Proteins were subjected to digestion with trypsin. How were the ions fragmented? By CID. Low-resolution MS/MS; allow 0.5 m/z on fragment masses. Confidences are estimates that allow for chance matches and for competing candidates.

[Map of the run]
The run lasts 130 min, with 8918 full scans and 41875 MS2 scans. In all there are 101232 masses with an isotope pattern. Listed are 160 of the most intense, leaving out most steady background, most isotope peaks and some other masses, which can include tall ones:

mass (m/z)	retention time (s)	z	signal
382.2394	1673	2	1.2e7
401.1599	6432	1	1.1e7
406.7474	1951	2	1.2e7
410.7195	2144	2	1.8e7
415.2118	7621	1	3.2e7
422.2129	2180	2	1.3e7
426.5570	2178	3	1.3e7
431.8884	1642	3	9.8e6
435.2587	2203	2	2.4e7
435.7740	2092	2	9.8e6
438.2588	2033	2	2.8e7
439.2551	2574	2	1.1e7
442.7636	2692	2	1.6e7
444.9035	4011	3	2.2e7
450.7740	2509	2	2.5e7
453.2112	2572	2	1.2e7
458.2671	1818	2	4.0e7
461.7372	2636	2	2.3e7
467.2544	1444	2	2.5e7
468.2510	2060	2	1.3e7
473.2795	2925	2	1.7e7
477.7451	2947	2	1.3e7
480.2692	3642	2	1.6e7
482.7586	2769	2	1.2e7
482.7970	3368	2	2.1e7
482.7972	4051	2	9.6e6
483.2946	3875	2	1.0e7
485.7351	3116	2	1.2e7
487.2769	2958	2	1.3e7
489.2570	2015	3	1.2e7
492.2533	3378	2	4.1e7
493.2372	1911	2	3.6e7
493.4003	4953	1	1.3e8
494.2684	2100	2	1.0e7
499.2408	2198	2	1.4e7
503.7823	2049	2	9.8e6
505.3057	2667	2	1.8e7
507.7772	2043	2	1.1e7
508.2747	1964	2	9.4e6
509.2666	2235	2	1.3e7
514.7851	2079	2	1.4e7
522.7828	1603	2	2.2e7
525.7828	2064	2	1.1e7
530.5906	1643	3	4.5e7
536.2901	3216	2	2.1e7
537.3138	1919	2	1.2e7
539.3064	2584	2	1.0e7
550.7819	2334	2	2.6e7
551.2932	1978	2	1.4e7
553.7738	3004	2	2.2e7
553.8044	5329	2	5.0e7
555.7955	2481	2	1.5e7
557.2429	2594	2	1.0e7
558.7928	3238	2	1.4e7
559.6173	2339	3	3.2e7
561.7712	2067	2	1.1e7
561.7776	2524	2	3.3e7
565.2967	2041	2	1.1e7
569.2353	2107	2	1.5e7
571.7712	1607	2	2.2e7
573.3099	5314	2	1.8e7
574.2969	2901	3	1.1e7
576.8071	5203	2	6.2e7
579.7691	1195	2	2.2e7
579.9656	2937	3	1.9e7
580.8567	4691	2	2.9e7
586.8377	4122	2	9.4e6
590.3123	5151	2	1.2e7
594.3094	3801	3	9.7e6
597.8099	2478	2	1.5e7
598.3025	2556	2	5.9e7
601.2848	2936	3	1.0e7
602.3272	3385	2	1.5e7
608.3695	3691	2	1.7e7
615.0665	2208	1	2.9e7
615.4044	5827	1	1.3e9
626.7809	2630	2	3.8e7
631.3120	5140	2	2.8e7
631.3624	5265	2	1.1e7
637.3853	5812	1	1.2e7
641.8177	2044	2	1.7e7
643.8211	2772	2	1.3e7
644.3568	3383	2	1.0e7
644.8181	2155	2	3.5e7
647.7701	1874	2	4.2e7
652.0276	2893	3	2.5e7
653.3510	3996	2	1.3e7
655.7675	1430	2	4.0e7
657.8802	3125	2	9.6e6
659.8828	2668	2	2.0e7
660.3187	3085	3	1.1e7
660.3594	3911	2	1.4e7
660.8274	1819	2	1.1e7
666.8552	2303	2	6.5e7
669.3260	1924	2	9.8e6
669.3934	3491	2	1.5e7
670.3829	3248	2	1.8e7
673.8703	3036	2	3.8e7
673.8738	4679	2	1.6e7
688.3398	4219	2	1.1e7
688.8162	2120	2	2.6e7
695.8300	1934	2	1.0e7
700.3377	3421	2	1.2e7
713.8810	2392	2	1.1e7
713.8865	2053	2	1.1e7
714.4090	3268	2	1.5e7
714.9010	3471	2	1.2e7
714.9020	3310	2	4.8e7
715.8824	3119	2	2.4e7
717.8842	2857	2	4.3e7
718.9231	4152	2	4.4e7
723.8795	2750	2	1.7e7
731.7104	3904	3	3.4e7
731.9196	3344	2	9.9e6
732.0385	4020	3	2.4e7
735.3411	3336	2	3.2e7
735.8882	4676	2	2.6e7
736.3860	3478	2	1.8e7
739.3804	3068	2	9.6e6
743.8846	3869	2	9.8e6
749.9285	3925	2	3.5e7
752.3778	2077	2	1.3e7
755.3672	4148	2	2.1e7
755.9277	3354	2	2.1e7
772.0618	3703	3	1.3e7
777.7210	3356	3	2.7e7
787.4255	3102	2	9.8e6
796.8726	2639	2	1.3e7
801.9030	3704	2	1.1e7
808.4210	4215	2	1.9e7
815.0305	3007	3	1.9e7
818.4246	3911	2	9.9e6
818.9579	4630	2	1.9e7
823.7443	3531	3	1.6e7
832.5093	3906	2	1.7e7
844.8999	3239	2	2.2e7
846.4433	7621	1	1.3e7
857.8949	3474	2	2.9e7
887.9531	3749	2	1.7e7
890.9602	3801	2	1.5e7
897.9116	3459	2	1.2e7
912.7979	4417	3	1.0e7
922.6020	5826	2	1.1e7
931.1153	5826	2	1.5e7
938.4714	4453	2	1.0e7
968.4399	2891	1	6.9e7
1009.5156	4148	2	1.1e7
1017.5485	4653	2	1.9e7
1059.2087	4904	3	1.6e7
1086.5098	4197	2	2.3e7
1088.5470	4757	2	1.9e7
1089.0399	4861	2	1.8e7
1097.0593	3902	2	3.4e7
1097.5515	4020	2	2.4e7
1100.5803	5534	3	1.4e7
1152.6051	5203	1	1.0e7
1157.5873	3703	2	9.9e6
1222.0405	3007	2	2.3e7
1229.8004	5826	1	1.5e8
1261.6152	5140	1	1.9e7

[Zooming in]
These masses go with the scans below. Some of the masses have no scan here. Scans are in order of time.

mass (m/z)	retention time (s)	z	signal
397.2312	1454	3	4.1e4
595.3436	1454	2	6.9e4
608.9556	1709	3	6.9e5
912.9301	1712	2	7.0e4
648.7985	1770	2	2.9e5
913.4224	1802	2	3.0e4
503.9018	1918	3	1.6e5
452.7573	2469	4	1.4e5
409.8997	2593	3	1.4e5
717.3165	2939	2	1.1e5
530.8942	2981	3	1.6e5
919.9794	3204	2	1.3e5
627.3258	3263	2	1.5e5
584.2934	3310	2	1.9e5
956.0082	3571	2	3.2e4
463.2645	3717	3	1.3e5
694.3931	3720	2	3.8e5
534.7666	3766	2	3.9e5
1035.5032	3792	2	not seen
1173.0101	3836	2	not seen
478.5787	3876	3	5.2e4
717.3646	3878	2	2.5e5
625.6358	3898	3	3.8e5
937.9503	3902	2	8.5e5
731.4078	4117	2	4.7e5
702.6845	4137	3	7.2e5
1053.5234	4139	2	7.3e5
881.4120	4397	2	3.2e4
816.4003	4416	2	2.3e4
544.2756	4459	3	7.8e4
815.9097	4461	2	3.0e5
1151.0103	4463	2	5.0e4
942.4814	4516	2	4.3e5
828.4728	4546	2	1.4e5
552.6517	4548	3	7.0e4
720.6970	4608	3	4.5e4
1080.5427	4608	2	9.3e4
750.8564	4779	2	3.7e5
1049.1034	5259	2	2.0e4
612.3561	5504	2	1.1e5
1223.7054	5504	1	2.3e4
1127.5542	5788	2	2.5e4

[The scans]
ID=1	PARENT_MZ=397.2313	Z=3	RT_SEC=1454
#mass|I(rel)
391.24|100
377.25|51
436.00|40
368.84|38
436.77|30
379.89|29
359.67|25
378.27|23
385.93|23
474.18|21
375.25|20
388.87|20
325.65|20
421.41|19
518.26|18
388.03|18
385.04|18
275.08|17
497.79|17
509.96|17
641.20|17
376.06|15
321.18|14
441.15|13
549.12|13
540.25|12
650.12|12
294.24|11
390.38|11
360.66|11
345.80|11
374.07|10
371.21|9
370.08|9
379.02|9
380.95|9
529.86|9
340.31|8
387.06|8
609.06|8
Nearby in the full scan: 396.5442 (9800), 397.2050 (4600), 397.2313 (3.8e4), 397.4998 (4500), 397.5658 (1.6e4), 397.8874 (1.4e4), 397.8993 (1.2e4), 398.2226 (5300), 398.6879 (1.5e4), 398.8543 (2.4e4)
Possible identities:
1) KNVVVTISSDK, very strong, 99%
Ion assignments:
* 275.08 = y5 2+
* 321.18 = b6 2+
* 325.65 = y6 2+
* 368.84 = b7-H2O 2+
* 375.25 = y7 2+
* 391.24 = precursor-H2O 3+
* 421.41 = b8 2+
* 436.00 = y4
* 441.15 = b4
* 474.18 = y9 2+
* 540.25 = b5
* 549.12 = y5
* 641.20 = b6
* 650.12 = y6

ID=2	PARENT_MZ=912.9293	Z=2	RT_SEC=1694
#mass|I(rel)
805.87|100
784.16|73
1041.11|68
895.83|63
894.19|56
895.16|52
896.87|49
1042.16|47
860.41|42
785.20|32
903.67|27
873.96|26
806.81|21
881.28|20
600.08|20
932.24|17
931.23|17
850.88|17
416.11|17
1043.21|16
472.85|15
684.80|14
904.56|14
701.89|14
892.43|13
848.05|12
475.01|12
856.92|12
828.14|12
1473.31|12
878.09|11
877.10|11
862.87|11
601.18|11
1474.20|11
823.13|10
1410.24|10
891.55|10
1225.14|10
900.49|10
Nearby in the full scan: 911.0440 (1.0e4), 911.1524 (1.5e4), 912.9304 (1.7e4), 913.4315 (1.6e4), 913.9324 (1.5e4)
Possible identities:
1) LTHGGENNAFPSPSPDGK, strong, 90%
Ion assignments:
* 416.11 = y4
* 600.08 = y6
* 784.16 = y8
* 785.20 = y8 isotope
* 805.87 = y16 2+
* 823.13 = b8
* 877.10 = b9-NH3
* 894.19 = b9
* 903.67 = precursor-H2O 2+
* 931.23 = y9

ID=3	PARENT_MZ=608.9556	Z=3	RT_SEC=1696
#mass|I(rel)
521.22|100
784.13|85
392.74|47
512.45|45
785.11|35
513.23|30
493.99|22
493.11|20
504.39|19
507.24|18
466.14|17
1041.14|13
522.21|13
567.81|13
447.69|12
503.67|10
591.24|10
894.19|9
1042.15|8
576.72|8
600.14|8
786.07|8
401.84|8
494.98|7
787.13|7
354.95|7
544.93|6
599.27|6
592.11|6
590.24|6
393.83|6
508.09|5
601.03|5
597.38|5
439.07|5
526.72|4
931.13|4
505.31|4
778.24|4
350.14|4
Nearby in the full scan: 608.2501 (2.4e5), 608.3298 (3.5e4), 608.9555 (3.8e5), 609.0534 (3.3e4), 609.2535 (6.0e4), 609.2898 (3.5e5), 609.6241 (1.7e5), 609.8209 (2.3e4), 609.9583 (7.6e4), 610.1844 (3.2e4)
The same neutral mass as scan 2, in a different charge state and at about the same time. The peaks in common include that scan's b9, y6, y8 and y9.
Possible identities:
1) LTHGGENNAFPSPSPDGK, strong, 85%
Ion assignments:
* 354.95 = b7 2+
* 392.74 = y8 2+
* 447.69 = b9 2+
* 466.14 = b5 or y9 2+
* 493.11 = y10-NH3 2+ or y10-H2O 2+
* 512.45 = b10-H2O 2+ or b10-NH3 2+
* 521.22 = b10 2+
* 600.14 = y6
* 784.13 = y8
* 785.11 = y8 isotope
* 894.19 = b9
* 931.13 = y9
* 1041.14 = b10
* 1042.15 = b10 isotope

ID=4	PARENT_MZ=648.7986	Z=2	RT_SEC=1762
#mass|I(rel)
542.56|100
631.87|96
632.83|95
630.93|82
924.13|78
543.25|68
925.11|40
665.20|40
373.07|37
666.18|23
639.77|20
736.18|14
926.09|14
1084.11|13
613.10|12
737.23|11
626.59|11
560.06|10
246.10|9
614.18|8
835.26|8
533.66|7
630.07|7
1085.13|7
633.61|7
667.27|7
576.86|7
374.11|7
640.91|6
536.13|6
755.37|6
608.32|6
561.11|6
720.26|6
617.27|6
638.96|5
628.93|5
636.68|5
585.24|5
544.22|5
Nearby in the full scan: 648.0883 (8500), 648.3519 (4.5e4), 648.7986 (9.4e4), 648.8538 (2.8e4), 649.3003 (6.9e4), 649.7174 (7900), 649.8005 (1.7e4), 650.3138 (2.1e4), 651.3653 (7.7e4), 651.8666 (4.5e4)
Possible identities:
1) VLC[Carbamidomethyl]PYSSEDAR, very strong, 98%
Ion assignments:
* 246.10 = y2
* 373.07 = b3
* 374.11 = b3 isotope
* 533.66 = y9-H2O 2+
* 542.56 = y9 2+
* 560.06 = y5-NH3
* 639.77 = precursor-H2O 2+
* 720.26 = b6
* 924.13 = y8
* 925.11 = y8 isotope
* 1084.11 = y9
* 1085.13 = y9 isotope

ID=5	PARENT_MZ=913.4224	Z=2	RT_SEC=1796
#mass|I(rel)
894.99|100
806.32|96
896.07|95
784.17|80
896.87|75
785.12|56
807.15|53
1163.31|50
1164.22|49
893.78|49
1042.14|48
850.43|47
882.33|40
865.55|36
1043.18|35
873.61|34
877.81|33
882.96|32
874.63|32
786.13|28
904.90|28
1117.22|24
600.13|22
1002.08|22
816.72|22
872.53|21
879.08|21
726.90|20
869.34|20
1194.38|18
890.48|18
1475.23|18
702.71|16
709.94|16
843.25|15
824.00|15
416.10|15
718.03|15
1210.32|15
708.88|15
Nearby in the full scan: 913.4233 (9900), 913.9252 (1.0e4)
Compared with scan 2, the neutral mass is about 0.99 Da heavier. Shared peaks include that scan's y4, y6, y8 and y16 2+.
Possible identities:
1) LTHGGENN[Deamidated]AFPSPSPDGK, moderate, 65%
2) LTHGGEN[Deamidated]NAFPSPSPDGK, very weak, 10%
Ion assignments (top candidate):
* 416.10 = y4
* 600.13 = y6
* 708.88 = b7
* 784.17 = y8
* 806.32 = y16 2+
* 824.00 = b8
* 894.99 = b9
* 1002.08 = y10
* 1042.14 = b10
* 1043.18 = b10 isotope
* 1117.22 = y11

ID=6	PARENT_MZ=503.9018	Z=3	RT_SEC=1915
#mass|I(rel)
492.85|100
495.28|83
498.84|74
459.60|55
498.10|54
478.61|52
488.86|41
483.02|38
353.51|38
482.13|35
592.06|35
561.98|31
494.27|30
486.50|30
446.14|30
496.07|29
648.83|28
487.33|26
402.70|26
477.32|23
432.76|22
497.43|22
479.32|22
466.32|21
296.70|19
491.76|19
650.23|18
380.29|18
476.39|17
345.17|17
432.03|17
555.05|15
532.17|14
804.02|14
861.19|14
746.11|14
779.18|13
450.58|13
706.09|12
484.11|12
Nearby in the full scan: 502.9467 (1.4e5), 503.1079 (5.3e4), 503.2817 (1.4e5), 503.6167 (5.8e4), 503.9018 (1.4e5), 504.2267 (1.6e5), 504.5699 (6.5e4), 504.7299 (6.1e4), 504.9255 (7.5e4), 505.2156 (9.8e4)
Possible identities:
1) RFQDWANPGSM[Oxidation]GK, strong, 90%
Ion assignments:
* 296.70 = y6 2+
* 353.51 = y7 2+
* 402.70 = b6 2+
* 459.60 = b7 2+
* 482.13 = y9 2+
* 495.28 = y5
* 498.10 = precursor-H2O 3+
* 592.06 = y6

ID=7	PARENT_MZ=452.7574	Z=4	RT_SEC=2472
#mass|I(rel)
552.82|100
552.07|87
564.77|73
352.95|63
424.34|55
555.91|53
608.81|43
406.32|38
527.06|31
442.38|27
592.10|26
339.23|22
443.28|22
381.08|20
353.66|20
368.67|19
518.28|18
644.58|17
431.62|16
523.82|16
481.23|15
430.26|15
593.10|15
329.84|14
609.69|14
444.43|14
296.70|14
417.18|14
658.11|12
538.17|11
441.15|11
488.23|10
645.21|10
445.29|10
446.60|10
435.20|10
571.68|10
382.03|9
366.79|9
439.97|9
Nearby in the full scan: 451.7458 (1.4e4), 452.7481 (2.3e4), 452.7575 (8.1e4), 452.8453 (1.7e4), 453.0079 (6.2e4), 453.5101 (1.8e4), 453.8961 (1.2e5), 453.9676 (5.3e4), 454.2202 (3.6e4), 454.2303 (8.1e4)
Possible identities:
1) LHVIELGAQPGKPSFSK, strong, 90%
Ion assignments:
* 296.70 = b5 2+
* 381.08 = y3
* 406.32 = y12 3+
* 417.18 = b8 2+
* 424.34 = y8 2+
* 488.23 = y9 2+
* 523.82 = y10 2+
* 552.07 = y11 2+
* 608.81 = y12 2+

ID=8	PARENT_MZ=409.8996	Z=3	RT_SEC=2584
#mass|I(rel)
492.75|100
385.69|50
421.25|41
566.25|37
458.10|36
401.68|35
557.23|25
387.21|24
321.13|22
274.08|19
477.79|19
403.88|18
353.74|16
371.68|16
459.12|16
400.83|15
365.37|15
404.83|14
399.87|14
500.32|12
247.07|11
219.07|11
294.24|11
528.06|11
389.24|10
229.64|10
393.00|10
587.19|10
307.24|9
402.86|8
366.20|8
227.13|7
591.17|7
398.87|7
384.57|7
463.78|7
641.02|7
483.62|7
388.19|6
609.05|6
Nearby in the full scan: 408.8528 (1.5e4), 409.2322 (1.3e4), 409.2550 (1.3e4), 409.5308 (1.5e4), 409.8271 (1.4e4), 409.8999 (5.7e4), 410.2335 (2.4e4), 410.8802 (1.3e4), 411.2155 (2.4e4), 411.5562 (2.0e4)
Possible identities:
1) IHGGYLEAIVR, very strong, 99%
Ion assignments:
* 229.64 = y4 2+
* 274.08 = y2
* 294.24 = y5 2+
* 321.13 = b6 2+
* 385.69 = b7 2+
* 387.21 = y3
* 388.19 = y3 isotope
* 403.88 = precursor-H2O 3+
* 421.25 = b8 2+
* 458.10 = y4
* 477.79 = b9 2+
* 528.06 = b5
* 587.19 = y5

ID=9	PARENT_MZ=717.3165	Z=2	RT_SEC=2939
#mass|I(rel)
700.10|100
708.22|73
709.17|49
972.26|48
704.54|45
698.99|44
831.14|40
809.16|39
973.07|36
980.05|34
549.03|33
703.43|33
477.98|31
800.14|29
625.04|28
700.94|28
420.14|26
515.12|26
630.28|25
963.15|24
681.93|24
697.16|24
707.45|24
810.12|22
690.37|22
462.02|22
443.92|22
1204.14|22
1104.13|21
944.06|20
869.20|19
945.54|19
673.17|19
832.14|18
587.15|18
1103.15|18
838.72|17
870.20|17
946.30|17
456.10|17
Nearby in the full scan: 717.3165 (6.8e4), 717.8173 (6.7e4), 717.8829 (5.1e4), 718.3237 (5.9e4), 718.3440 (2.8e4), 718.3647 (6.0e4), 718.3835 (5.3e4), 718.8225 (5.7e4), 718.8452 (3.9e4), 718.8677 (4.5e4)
Possible identities:
1) NDTMYFIADSEK, very strong, 99%
Ion assignments:
* 443.92 = b4-H2O
* 462.02 = b4
* 477.98 = y4
* 549.03 = y5
* 625.04 = b5
* 708.22 = precursor-H2O 2+
* 809.16 = y7
* 810.12 = y7 isotope
* 972.26 = y8
* 973.07 = y8 isotope

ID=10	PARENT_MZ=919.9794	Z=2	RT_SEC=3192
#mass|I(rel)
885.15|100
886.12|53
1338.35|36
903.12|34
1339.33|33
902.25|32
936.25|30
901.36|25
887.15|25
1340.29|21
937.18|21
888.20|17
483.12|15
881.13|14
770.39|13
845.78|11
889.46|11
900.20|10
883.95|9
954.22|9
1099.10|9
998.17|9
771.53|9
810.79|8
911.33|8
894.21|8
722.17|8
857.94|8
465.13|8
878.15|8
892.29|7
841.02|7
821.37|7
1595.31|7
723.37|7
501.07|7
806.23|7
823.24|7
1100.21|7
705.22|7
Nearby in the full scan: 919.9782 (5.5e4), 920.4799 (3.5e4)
Possible identities:
1) SATVAAPAATIPGPC[Carbamidomethyl]MVPK, strong, 90%
Ion assignments:
* 483.12 = b6-H2O
* 501.07 = b6
* 705.22 = y14 2+
* 722.17 = b9-H2O
* 823.24 = b10-H2O
* 841.02 = b10
* 885.15 = y8
* 886.12 = y8 isotope
* 936.25 = b11-H2O
* 937.18 = b11-H2O isotope
* 954.22 = b11
* 998.17 = y9
* 1099.10 = y10
* 1100.21 = y10 isotope
* 1338.35 = y13
* 1339.33 = y13 isotope
* 1595.31 = b17

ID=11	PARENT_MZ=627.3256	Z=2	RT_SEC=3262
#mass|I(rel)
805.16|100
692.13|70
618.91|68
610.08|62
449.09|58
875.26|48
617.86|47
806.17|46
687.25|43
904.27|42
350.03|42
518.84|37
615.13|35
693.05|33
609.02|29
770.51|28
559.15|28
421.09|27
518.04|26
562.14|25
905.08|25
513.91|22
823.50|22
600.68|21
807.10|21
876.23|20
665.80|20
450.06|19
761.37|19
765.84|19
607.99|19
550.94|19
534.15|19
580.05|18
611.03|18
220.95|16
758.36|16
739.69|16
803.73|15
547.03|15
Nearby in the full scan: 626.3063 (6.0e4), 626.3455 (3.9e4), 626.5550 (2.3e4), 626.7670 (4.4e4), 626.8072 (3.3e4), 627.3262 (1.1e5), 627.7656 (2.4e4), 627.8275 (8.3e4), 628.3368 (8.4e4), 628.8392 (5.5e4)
Possible identities:
1) YGEVIDSVIMK, strong, 90%
Ion assignments:
* 220.95 = b2
* 350.03 = b3
* 421.09 = a4
* 449.09 = b4
* 450.06 = b4 isotope
* 534.15 = a5
* 559.15 = y5-H2O
* 562.14 = b5
* 617.86 = precursor-H2O 2+
* 692.13 = y6
* 693.05 = y6 isotope
* 805.16 = y7
* 806.17 = y7 isotope
* 904.27 = y8
* 905.08 = y8 isotope

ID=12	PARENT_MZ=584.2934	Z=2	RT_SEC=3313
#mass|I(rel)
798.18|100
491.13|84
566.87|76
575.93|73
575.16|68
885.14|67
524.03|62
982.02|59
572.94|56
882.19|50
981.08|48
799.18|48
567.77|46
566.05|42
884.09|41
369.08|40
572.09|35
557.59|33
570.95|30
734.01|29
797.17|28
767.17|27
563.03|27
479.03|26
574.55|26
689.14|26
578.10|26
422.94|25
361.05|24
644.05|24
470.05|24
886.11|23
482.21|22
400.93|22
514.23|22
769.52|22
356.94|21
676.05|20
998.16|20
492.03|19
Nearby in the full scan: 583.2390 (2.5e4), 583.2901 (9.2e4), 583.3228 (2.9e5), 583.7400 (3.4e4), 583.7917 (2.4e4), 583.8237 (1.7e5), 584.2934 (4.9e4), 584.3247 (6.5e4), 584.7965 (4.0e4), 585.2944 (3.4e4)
Possible identities:
1) SVVDGWTTFR, very strong, 98%
Ion assignments:
* 400.93 = b4
* 422.94 = y3
* 482.21 = y8-H2O 2+
* 491.13 = y8 2+
* 524.03 = y4
* 575.16 = precursor-H2O 2+
* 575.93 = precursor-NH3 2+
* 644.05 = b6
* 767.17 = y6
* 882.19 = y7
* 981.08 = y8

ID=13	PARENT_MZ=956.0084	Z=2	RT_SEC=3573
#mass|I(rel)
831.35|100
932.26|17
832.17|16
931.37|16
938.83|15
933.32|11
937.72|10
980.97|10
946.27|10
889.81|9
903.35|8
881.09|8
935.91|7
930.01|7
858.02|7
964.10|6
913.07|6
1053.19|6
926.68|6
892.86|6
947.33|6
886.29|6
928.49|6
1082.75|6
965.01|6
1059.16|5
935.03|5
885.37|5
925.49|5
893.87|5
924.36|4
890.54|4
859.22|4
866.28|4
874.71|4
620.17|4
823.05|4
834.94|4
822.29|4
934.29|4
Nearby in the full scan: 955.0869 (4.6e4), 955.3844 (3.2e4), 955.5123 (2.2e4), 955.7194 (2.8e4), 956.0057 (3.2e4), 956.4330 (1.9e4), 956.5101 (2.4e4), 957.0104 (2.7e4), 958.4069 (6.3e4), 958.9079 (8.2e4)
Possible identities:
1) DKITELGTPAPVLVSEGAN, weak, 40%
Ion assignments:
* 885.37 = y9

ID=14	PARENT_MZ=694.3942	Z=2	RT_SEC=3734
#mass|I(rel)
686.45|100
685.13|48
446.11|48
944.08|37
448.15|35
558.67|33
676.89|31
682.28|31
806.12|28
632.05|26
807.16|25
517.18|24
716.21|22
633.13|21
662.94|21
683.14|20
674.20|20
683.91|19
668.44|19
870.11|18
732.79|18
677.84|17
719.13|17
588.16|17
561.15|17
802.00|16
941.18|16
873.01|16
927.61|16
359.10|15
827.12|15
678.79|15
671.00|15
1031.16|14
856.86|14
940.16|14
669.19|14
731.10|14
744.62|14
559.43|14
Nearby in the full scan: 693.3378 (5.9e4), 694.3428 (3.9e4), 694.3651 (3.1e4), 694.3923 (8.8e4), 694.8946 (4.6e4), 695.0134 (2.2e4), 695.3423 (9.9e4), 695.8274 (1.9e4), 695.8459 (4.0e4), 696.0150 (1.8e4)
Possible identities:
1) AAALAALSSALTAEK, strong, 90%
Ion assignments:
* 448.15 = y4
* 561.15 = y5
* 632.05 = y6
* 669.19 = b8
* 685.13 = precursor-H2O 2+
* 719.13 = y7
* 806.12 = y8
* 827.12 = b10
* 940.16 = b11

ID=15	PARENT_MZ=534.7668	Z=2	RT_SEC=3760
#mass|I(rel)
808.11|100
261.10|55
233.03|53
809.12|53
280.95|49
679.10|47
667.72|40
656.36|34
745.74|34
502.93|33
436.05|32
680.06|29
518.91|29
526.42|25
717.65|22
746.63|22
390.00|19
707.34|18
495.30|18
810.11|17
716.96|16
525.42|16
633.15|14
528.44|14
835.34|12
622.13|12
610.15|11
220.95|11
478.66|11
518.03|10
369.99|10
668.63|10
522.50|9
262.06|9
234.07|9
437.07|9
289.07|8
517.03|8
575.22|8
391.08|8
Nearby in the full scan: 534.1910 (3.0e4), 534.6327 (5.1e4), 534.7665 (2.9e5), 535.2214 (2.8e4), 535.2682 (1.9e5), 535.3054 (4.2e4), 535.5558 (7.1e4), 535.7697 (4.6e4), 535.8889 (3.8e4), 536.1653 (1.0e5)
Possible identities:
1) FLEGWFNR, very strong, 99%
Ion assignments:
* 233.03 = a2
* 261.10 = b2
* 289.07 = y2
* 390.00 = b3
* 436.05 = y3
* 437.07 = y3 isotope
* 525.42 = precursor-H2O 2+
* 622.13 = y4
* 633.15 = b5
* 679.10 = y5
* 808.11 = y6
* 809.12 = y6 isotope

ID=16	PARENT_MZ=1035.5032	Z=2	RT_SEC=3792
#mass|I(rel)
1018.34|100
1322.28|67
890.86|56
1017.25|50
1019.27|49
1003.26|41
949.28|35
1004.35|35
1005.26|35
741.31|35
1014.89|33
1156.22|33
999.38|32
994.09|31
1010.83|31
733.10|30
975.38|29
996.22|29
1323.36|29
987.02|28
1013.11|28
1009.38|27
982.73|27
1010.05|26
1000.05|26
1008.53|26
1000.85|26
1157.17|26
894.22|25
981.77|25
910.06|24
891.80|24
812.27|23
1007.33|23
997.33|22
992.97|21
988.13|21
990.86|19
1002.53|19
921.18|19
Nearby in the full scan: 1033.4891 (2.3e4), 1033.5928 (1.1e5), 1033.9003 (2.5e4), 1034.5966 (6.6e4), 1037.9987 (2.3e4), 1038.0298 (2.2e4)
Possible identities:
1) GDFEVVLITSDRDEEAFK, weak, 60%
Ion assignments:
* 894.22 = y7
* 1007.33 = y17 2+
* 1009.38 = y8

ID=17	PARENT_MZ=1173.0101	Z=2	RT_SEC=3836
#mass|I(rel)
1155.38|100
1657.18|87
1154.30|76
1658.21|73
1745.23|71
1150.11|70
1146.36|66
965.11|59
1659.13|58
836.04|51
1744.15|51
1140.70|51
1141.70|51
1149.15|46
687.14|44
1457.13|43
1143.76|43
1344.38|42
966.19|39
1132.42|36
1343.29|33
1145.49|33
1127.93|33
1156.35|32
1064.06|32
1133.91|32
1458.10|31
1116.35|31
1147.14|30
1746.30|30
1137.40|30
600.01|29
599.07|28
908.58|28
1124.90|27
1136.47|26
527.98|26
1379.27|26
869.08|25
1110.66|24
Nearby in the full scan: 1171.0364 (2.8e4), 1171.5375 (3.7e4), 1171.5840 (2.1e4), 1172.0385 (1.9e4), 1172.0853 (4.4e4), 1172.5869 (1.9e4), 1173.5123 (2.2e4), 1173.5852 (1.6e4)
Possible identities:
1) SDEELISLDDYVENM[Oxidation]GENQK isolated at M+1, weak, 50%
Ion assignments:
* 687.14 = b6
* 836.04 = y7
* 869.08 = b8-H2O
* 965.11 = y8
* 966.19 = y8 isotope
* 1064.06 = y9
* 1379.27 = b12
* 1457.13 = y12
* 1458.10 = y12 isotope

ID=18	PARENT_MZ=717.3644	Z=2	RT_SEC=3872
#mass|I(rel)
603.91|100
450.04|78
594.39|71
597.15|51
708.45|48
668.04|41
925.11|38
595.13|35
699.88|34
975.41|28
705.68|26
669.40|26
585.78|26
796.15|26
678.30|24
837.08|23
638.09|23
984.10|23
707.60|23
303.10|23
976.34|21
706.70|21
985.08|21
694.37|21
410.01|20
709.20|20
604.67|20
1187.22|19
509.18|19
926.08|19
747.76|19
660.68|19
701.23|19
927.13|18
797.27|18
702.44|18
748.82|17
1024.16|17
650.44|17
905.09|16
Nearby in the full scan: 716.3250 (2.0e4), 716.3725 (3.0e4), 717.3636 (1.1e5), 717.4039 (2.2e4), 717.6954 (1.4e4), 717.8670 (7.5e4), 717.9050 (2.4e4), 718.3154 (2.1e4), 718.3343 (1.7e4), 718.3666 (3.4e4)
Possible identities:
1) FVYVEQAFFQR, very strong, 99%
Ion assignments:
* 303.10 = y2
* 410.01 = b3
* 450.04 = y3
* 509.18 = b4
* 594.39 = y9 2+
* 597.15 = y4
* 638.09 = b5
* 668.04 = y5
* 708.45 = precursor-H2O 2+
* 796.15 = y6
* 837.08 = b7
* 925.11 = y7
* 926.08 = y7 isotope
* 984.10 = b8
* 1024.16 = y8
* 1187.22 = y9

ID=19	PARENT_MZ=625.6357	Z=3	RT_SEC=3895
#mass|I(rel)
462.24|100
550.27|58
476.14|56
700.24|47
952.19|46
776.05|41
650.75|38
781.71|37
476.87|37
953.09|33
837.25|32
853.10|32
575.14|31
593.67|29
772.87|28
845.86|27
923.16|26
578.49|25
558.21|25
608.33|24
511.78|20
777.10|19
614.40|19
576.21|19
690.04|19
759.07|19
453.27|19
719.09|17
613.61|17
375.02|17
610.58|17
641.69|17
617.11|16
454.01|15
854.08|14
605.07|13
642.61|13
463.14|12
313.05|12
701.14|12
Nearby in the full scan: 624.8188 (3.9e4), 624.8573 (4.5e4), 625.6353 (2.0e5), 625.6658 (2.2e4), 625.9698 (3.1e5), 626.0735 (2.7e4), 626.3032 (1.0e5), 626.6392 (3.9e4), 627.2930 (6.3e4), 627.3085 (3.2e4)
Possible identities:
1) ALQYVDYVFGNETEAR, very strong, 99%
Ion assignments:
* 313.05 = b3
* 375.02 = y3
* 462.24 = y8 2+
* 476.14 = y4 or b4
* 476.87 = b8 2+
* 511.78 = y9 2+
* 550.27 = b9 2+
* 575.14 = b5
* 578.49 = b10 2+
* 593.67 = y10 2+
* 605.07 = y5
* 641.69 = y11-H2O 2+
* 650.75 = y11 2+
* 690.04 = b6
* 700.24 = y12 2+ or b12 2+
* 719.09 = y6
* 759.07 = y7-NH3
* 776.05 = y7
* 777.10 = y7 isotope
* 781.71 = y13 2+
* 845.86 = y14 2+
* 853.10 = b7
* 854.08 = b7 isotope
* 923.16 = y8
* 952.19 = b8
* 953.09 = b8 isotope

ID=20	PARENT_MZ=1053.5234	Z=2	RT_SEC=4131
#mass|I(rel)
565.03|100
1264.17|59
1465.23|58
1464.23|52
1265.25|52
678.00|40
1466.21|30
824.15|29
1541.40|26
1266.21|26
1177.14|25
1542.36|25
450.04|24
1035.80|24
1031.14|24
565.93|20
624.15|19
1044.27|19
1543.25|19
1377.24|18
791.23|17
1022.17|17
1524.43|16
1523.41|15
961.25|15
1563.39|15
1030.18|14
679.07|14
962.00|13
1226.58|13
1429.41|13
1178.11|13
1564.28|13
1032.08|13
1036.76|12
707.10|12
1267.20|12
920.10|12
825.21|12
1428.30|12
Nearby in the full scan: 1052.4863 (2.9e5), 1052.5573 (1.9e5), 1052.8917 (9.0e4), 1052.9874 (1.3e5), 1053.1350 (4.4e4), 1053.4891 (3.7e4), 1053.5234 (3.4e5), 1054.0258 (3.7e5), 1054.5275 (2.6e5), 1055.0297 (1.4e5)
Possible identities:
1) IATGSLVSLSEQELIDC[Carbamidomethyl]DR, very strong, 99%
Ion assignments:
* 450.04 = y3
* 565.03 = y4
* 565.93 = y4 isotope
* 624.15 = b7-H2O
* 678.00 = y5
* 679.07 = y5 isotope
* 791.23 = y6
* 824.15 = b9-H2O
* 825.21 = b9-H2O isotope
* 920.10 = y7
* 961.25 = y17 2+
* 1030.18 = y8-H2O or a11
* 1031.14 = y8-NH3
* 1032.08 = y8-NH3 isotope
* 1044.27 = precursor-H2O 2+
* 1177.14 = y9
* 1178.11 = y9 isotope
* 1264.17 = y10
* 1265.25 = y10 isotope
* 1377.24 = y11
* 1428.30 = b14
* 1429.41 = b14 isotope
* 1464.23 = y12
* 1465.23 = y12 isotope
* 1523.41 = b15-H2O
* 1524.43 = b15-NH3
* 1541.40 = b15
* 1542.36 = b15 isotope
* 1563.39 = y13
* 1564.28 = y13 isotope

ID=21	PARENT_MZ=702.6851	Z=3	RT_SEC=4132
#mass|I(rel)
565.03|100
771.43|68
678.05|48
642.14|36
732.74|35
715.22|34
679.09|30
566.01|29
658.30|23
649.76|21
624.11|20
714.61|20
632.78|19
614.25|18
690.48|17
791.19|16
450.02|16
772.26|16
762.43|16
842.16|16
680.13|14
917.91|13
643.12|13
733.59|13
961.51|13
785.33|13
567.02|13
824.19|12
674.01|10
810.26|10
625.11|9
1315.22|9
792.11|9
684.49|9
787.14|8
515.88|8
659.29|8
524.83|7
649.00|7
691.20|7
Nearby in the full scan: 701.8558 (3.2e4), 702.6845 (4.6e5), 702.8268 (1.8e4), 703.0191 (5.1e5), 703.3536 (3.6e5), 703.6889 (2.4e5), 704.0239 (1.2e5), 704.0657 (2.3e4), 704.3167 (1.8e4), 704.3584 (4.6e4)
The same neutral mass as scan 20, at another charge and at about the same time. The peaks in common include scan 20's y3, y4, y5, y6 and y17 2+.
Possible identities:
1) IATGSLVSLSEQELIDC[Carbamidomethyl]DR, strong, 90%
Ion assignments:
* 450.02 = y3
* 524.83 = y8 2+
* 565.03 = y4
* 566.01 = y4 isotope
* 614.25 = a7
* 632.78 = y10 2+
* 642.14 = b7
* 643.12 = b7 isotope
* 649.00 = b13-H2O 2+
* 658.30 = b13 2+
* 678.05 = y5
* 715.22 = b14 2+
* 732.74 = y12 2+
* 762.43 = b15-H2O 2+
* 771.43 = b15 2+
* 791.19 = y6
* 792.11 = y6 isotope
* 961.51 = y17 2+

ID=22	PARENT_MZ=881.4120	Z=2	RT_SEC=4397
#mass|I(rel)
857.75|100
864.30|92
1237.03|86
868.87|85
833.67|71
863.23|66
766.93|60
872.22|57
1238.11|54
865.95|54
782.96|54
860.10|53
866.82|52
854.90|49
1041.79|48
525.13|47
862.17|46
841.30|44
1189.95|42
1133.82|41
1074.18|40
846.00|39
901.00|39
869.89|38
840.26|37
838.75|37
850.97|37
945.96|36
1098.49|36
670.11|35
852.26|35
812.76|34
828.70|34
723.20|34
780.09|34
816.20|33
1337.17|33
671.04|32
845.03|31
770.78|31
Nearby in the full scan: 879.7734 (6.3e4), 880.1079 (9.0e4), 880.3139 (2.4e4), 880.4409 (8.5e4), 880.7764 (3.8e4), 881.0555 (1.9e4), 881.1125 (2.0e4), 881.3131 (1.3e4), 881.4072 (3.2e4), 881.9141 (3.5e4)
Possible identities:
1) SPIQVYQEFC[Carbamidomethyl]ESFK, strong, 90%
Ion assignments:
* 525.13 = b5
* 670.11 = y5
* 816.20 = b7
* 872.22 = precursor-H2O 2+
* 945.96 = y7
* 1074.18 = y8

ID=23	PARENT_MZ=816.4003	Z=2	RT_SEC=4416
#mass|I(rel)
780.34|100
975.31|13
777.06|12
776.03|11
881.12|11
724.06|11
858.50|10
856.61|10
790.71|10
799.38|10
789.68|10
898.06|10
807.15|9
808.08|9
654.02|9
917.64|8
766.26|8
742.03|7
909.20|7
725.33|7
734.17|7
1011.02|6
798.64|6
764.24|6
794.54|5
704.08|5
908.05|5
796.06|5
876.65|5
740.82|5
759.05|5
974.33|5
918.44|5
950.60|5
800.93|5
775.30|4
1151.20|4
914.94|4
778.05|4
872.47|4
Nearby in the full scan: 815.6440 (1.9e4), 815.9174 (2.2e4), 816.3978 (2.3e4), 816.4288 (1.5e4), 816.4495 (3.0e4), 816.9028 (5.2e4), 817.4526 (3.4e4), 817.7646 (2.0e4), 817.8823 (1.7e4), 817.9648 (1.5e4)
Possible identities: no peptide assigned

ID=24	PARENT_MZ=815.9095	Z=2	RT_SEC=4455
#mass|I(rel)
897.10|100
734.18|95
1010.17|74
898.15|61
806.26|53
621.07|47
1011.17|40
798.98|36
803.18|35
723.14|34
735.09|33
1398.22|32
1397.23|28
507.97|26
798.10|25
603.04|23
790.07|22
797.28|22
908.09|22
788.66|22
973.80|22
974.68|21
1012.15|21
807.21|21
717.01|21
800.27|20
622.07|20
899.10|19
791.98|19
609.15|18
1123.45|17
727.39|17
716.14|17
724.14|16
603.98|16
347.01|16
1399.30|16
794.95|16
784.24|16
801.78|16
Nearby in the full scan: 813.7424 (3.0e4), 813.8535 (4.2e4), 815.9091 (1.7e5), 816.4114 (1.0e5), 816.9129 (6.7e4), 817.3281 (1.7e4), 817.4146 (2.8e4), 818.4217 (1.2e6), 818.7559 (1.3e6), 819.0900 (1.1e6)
Possible identities:
1) SWYAIISSNDFISK, very strong, 99%
Ion assignments:
* 347.01 = y3
* 507.97 = b4
* 603.04 = b5-H2O
* 609.15 = y5
* 621.07 = b5
* 622.07 = b5 isotope
* 716.14 = b6-H2O
* 723.14 = y6
* 724.14 = y6 isotope
* 734.18 = b6
* 735.09 = b6 isotope
* 803.18 = b7-H2O
* 897.10 = y8
* 898.15 = y8 isotope
* 908.09 = b8
* 1010.17 = y9
* 1011.17 = y9 isotope
* 1123.45 = y10
* 1397.23 = b12

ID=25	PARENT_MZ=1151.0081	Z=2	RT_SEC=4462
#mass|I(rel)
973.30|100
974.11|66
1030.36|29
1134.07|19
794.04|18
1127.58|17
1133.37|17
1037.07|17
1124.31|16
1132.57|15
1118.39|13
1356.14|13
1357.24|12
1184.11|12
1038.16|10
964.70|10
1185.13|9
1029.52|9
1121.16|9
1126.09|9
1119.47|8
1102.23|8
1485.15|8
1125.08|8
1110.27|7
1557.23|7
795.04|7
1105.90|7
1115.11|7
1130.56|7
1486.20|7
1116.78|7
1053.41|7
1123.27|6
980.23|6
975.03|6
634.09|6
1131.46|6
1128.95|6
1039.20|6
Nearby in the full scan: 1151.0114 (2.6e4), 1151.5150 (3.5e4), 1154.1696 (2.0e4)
Possible identities:
1) ELLPEYAEGDFGSVC[Carbamidomethyl]SWADR, strong, 90%
Ion assignments:
* 634.09 = y5
* 794.04 = y6
* 795.04 = y6 isotope
* 973.30 = y17 2+
* 980.23 = y8
* 1029.52 = y18 2+
* 1037.07 = y9
* 1038.16 = y9 isotope
* 1184.11 = y10
* 1185.13 = y10 isotope
* 1356.14 = y12
* 1357.24 = y12 isotope
* 1485.15 = y13
* 1486.20 = y13 isotope

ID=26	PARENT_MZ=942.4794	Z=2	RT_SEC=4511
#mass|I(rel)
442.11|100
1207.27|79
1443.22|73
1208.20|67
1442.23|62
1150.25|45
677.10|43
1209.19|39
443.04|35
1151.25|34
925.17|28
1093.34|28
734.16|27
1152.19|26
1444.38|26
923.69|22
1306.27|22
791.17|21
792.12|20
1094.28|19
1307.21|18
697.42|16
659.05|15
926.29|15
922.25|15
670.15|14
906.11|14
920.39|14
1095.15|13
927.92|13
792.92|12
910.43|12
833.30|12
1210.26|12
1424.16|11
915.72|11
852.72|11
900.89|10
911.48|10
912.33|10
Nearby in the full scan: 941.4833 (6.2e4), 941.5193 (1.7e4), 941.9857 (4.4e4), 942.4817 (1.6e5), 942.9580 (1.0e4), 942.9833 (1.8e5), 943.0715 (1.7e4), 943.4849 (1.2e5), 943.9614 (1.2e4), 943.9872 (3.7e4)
Possible identities:
1) DSVYLVGGPYYDIPLGR, very strong, 99%
Ion assignments:
* 442.11 = y4
* 443.04 = y4 isotope
* 659.05 = b6-H2O
* 670.15 = y6
* 677.10 = b6
* 734.16 = b7
* 791.17 = b8
* 833.30 = y7
* 1093.34 = y9
* 1094.28 = y9 isotope
* 1150.25 = y10
* 1151.25 = y10 isotope
* 1207.27 = y11
* 1208.20 = y11 isotope
* 1306.27 = y12
* 1307.21 = y12 isotope
* 1442.23 = b13

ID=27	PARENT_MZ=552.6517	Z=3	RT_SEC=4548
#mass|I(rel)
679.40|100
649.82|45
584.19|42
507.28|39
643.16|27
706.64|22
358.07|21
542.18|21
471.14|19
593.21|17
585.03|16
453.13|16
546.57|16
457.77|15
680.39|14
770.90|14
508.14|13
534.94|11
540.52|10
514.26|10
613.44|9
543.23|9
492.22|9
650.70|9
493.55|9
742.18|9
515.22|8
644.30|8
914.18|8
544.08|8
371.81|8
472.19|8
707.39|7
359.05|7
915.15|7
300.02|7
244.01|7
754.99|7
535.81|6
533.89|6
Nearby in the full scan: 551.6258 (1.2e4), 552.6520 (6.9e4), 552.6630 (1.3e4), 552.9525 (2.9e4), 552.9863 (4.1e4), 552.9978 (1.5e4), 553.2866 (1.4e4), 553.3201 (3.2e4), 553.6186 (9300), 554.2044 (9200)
Possible identities:
1) LLNESLMLVTALNPK, very strong, 99%
Ion assignments:
* 244.01 = y2
* 358.07 = y3
* 359.05 = y3 isotope
* 371.81 = y7 2+
* 453.13 = b4-NH3 or y4-H2O
* 457.77 = b8 2+
* 471.14 = y4
* 472.19 = y4 isotope
* 493.55 = y9 2+
* 507.28 = b9 2+
* 542.18 = y5
* 543.23 = y5 isotope
* 546.57 = precursor-H2O 3+
* 584.19 = b11-H2O 2+
* 593.21 = b11 2+
* 643.16 = y6
* 644.30 = y6 isotope
* 649.82 = b12 2+
* 742.18 = y7

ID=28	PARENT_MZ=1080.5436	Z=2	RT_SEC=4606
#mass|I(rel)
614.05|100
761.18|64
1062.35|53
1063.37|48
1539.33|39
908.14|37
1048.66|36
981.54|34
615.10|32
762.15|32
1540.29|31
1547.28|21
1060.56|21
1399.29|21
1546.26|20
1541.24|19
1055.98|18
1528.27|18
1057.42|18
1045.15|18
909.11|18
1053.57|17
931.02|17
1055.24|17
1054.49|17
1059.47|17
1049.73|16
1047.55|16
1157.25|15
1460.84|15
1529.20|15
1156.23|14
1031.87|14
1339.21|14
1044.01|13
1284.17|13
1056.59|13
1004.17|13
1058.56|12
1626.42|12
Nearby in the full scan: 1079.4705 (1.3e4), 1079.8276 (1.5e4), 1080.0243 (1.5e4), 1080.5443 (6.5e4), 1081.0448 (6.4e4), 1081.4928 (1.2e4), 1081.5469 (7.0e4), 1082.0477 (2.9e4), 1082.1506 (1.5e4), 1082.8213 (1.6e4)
Possible identities:
1) VVTFSSPSAQTFFFPVEGGR, very strong, 99%
Ion assignments:
* 614.05 = y6
* 615.10 = y6 isotope
* 761.18 = y7
* 762.15 = y7 isotope
* 908.14 = y8
* 909.11 = y8 isotope
* 931.02 = y17 2+
* 981.54 = y18 2+
* 1004.17 = b10
* 1055.24 = y9
* 1156.23 = y10
* 1284.17 = y11
* 1399.29 = b13
* 1539.33 = y14
* 1540.29 = y14 isotope
* 1546.26 = b14
* 1547.28 = b14 isotope
* 1626.42 = y15

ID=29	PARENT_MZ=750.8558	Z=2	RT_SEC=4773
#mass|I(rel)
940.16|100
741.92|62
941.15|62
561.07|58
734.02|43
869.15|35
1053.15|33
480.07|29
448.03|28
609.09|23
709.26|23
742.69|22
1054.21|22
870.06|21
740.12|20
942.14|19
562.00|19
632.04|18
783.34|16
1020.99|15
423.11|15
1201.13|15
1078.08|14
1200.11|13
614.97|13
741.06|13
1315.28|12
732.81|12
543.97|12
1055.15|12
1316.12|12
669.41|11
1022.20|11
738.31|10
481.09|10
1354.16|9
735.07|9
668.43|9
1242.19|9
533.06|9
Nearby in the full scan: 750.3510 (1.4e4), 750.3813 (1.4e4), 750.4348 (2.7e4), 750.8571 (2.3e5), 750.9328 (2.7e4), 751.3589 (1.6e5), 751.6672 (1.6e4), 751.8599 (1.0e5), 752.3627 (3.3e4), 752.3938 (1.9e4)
Possible identities:
1) NADFIAEMEGYLK, very strong, 99%
Ion assignments:
* 423.11 = y3
* 448.03 = b4
* 480.07 = y4
* 481.09 = y4 isotope
* 533.06 = a5
* 543.97 = b5-NH3
* 561.07 = b5
* 562.00 = b5 isotope
* 609.09 = y5
* 614.97 = b6-NH3
* 632.04 = b6
* 740.12 = y6
* 741.06 = y6 isotope
* 741.92 = precursor-H2O 2+
* 869.15 = y7
* 870.06 = y7 isotope
* 940.16 = y8
* 941.15 = y8 isotope
* 1053.15 = y9
* 1054.21 = y9 isotope
* 1078.08 = b10
* 1315.28 = y11
* 1316.12 = y11 isotope

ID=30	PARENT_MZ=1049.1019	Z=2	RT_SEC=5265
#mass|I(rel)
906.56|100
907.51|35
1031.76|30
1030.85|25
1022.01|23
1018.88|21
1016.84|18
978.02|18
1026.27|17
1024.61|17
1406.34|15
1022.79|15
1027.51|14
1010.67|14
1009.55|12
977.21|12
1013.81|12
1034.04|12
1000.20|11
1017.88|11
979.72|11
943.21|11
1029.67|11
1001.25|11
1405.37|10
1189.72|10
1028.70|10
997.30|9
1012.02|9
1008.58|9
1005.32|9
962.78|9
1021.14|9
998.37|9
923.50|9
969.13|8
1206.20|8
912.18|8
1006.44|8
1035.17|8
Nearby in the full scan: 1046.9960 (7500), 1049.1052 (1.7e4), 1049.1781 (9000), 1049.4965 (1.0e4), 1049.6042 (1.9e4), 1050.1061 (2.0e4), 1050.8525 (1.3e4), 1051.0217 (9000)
Possible identities: no peptide assigned

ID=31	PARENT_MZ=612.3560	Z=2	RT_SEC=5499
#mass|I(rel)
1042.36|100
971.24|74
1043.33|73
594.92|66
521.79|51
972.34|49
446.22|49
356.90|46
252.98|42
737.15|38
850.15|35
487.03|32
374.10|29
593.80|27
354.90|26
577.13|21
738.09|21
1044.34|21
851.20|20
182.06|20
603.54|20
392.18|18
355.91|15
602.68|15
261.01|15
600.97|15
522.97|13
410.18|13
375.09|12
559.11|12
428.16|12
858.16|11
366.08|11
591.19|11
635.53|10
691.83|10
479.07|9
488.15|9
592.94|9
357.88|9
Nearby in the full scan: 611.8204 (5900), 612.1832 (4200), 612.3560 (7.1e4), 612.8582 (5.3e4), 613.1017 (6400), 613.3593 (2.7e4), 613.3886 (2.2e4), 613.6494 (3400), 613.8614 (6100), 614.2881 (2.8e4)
Possible identities:
1) FLILGGGSLLAY, very strong, 99%
Ion assignments:
* 182.06 = y1
* 252.98 = y2
* 261.01 = b2
* 366.08 = y3
* 374.10 = b3
* 479.07 = y4
* 487.03 = b4
* 488.15 = b4 isotope
* 600.97 = b6
* 737.15 = y8
* 738.09 = y8 isotope
* 850.15 = y9
* 851.20 = y9 isotope
* 858.16 = b9
* 971.24 = b10
* 972.34 = b10 isotope
* 1042.36 = b11
* 1043.33 = b11 isotope

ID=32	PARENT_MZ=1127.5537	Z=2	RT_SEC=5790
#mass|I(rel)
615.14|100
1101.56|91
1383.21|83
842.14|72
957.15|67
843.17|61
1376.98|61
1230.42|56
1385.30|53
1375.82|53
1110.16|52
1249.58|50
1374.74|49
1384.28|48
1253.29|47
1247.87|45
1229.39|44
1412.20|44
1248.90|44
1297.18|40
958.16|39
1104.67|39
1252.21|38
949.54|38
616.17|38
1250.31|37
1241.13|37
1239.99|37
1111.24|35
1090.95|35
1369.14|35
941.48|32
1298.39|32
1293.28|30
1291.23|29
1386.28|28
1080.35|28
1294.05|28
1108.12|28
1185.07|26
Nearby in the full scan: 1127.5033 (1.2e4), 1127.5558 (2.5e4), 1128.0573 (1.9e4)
Possible identities: unassigned

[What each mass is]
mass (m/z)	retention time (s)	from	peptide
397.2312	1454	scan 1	KNVVVTISSDK
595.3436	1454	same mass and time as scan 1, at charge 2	KNVVVTISSDK
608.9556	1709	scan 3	LTHGGENNAFPSPSPDGK
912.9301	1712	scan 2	LTHGGENNAFPSPSPDGK
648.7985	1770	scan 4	VLC[Carbamidomethyl]PYSSEDAR
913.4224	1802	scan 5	LTHGGENN[Deamidated]AFPSPSPDGK (uncertain)
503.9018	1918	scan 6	RFQDWANPGSM[Oxidation]GK
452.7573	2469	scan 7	LHVIELGAQPGKPSFSK
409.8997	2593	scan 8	IHGGYLEAIVR
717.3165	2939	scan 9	NDTMYFIADSEK
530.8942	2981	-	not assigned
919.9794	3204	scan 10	SATVAAPAATIPGPC[Carbamidomethyl]MVPK
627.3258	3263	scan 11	YGEVIDSVIMK
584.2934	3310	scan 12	SVVDGWTTFR
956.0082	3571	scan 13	DKITELGTPAPVLVSEGAN (only a guess)
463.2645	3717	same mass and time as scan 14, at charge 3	AAALAALSSALTAEK
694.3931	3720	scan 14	AAALAALSSALTAEK
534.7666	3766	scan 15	FLEGWFNR
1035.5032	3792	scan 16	GDFEVVLITSDRDEEAFK (uncertain)
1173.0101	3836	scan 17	SDEELISLDDYVENM[Oxidation]GENQK isolated at M+1 (uncertain)
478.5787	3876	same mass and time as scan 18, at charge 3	FVYVEQAFFQR
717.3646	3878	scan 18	FVYVEQAFFQR
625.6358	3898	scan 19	ALQYVDYVFGNETEAR
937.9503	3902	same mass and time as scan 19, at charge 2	ALQYVDYVFGNETEAR
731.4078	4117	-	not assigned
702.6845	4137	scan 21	IATGSLVSLSEQELIDC[Carbamidomethyl]DR
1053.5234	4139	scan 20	IATGSLVSLSEQELIDC[Carbamidomethyl]DR
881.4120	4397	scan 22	SPIQVYQEFC[Carbamidomethyl]ESFK
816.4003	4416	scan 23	not assigned
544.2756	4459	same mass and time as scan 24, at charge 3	SWYAIISSNDFISK
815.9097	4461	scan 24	SWYAIISSNDFISK
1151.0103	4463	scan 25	ELLPEYAEGDFGSVC[Carbamidomethyl]SWADR
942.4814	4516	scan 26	DSVYLVGGPYYDIPLGR
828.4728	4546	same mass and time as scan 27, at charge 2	LLNESLMLVTALNPK
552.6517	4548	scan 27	LLNESLMLVTALNPK
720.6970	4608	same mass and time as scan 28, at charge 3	VVTFSSPSAQTFFFPVEGGR
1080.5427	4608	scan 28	VVTFSSPSAQTFFFPVEGGR
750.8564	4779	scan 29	NADFIAEMEGYLK
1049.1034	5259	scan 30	not assigned
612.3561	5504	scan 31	FLILGGGSLLAY
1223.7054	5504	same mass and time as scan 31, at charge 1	FLILGGGSLLAY
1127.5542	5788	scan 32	not assigned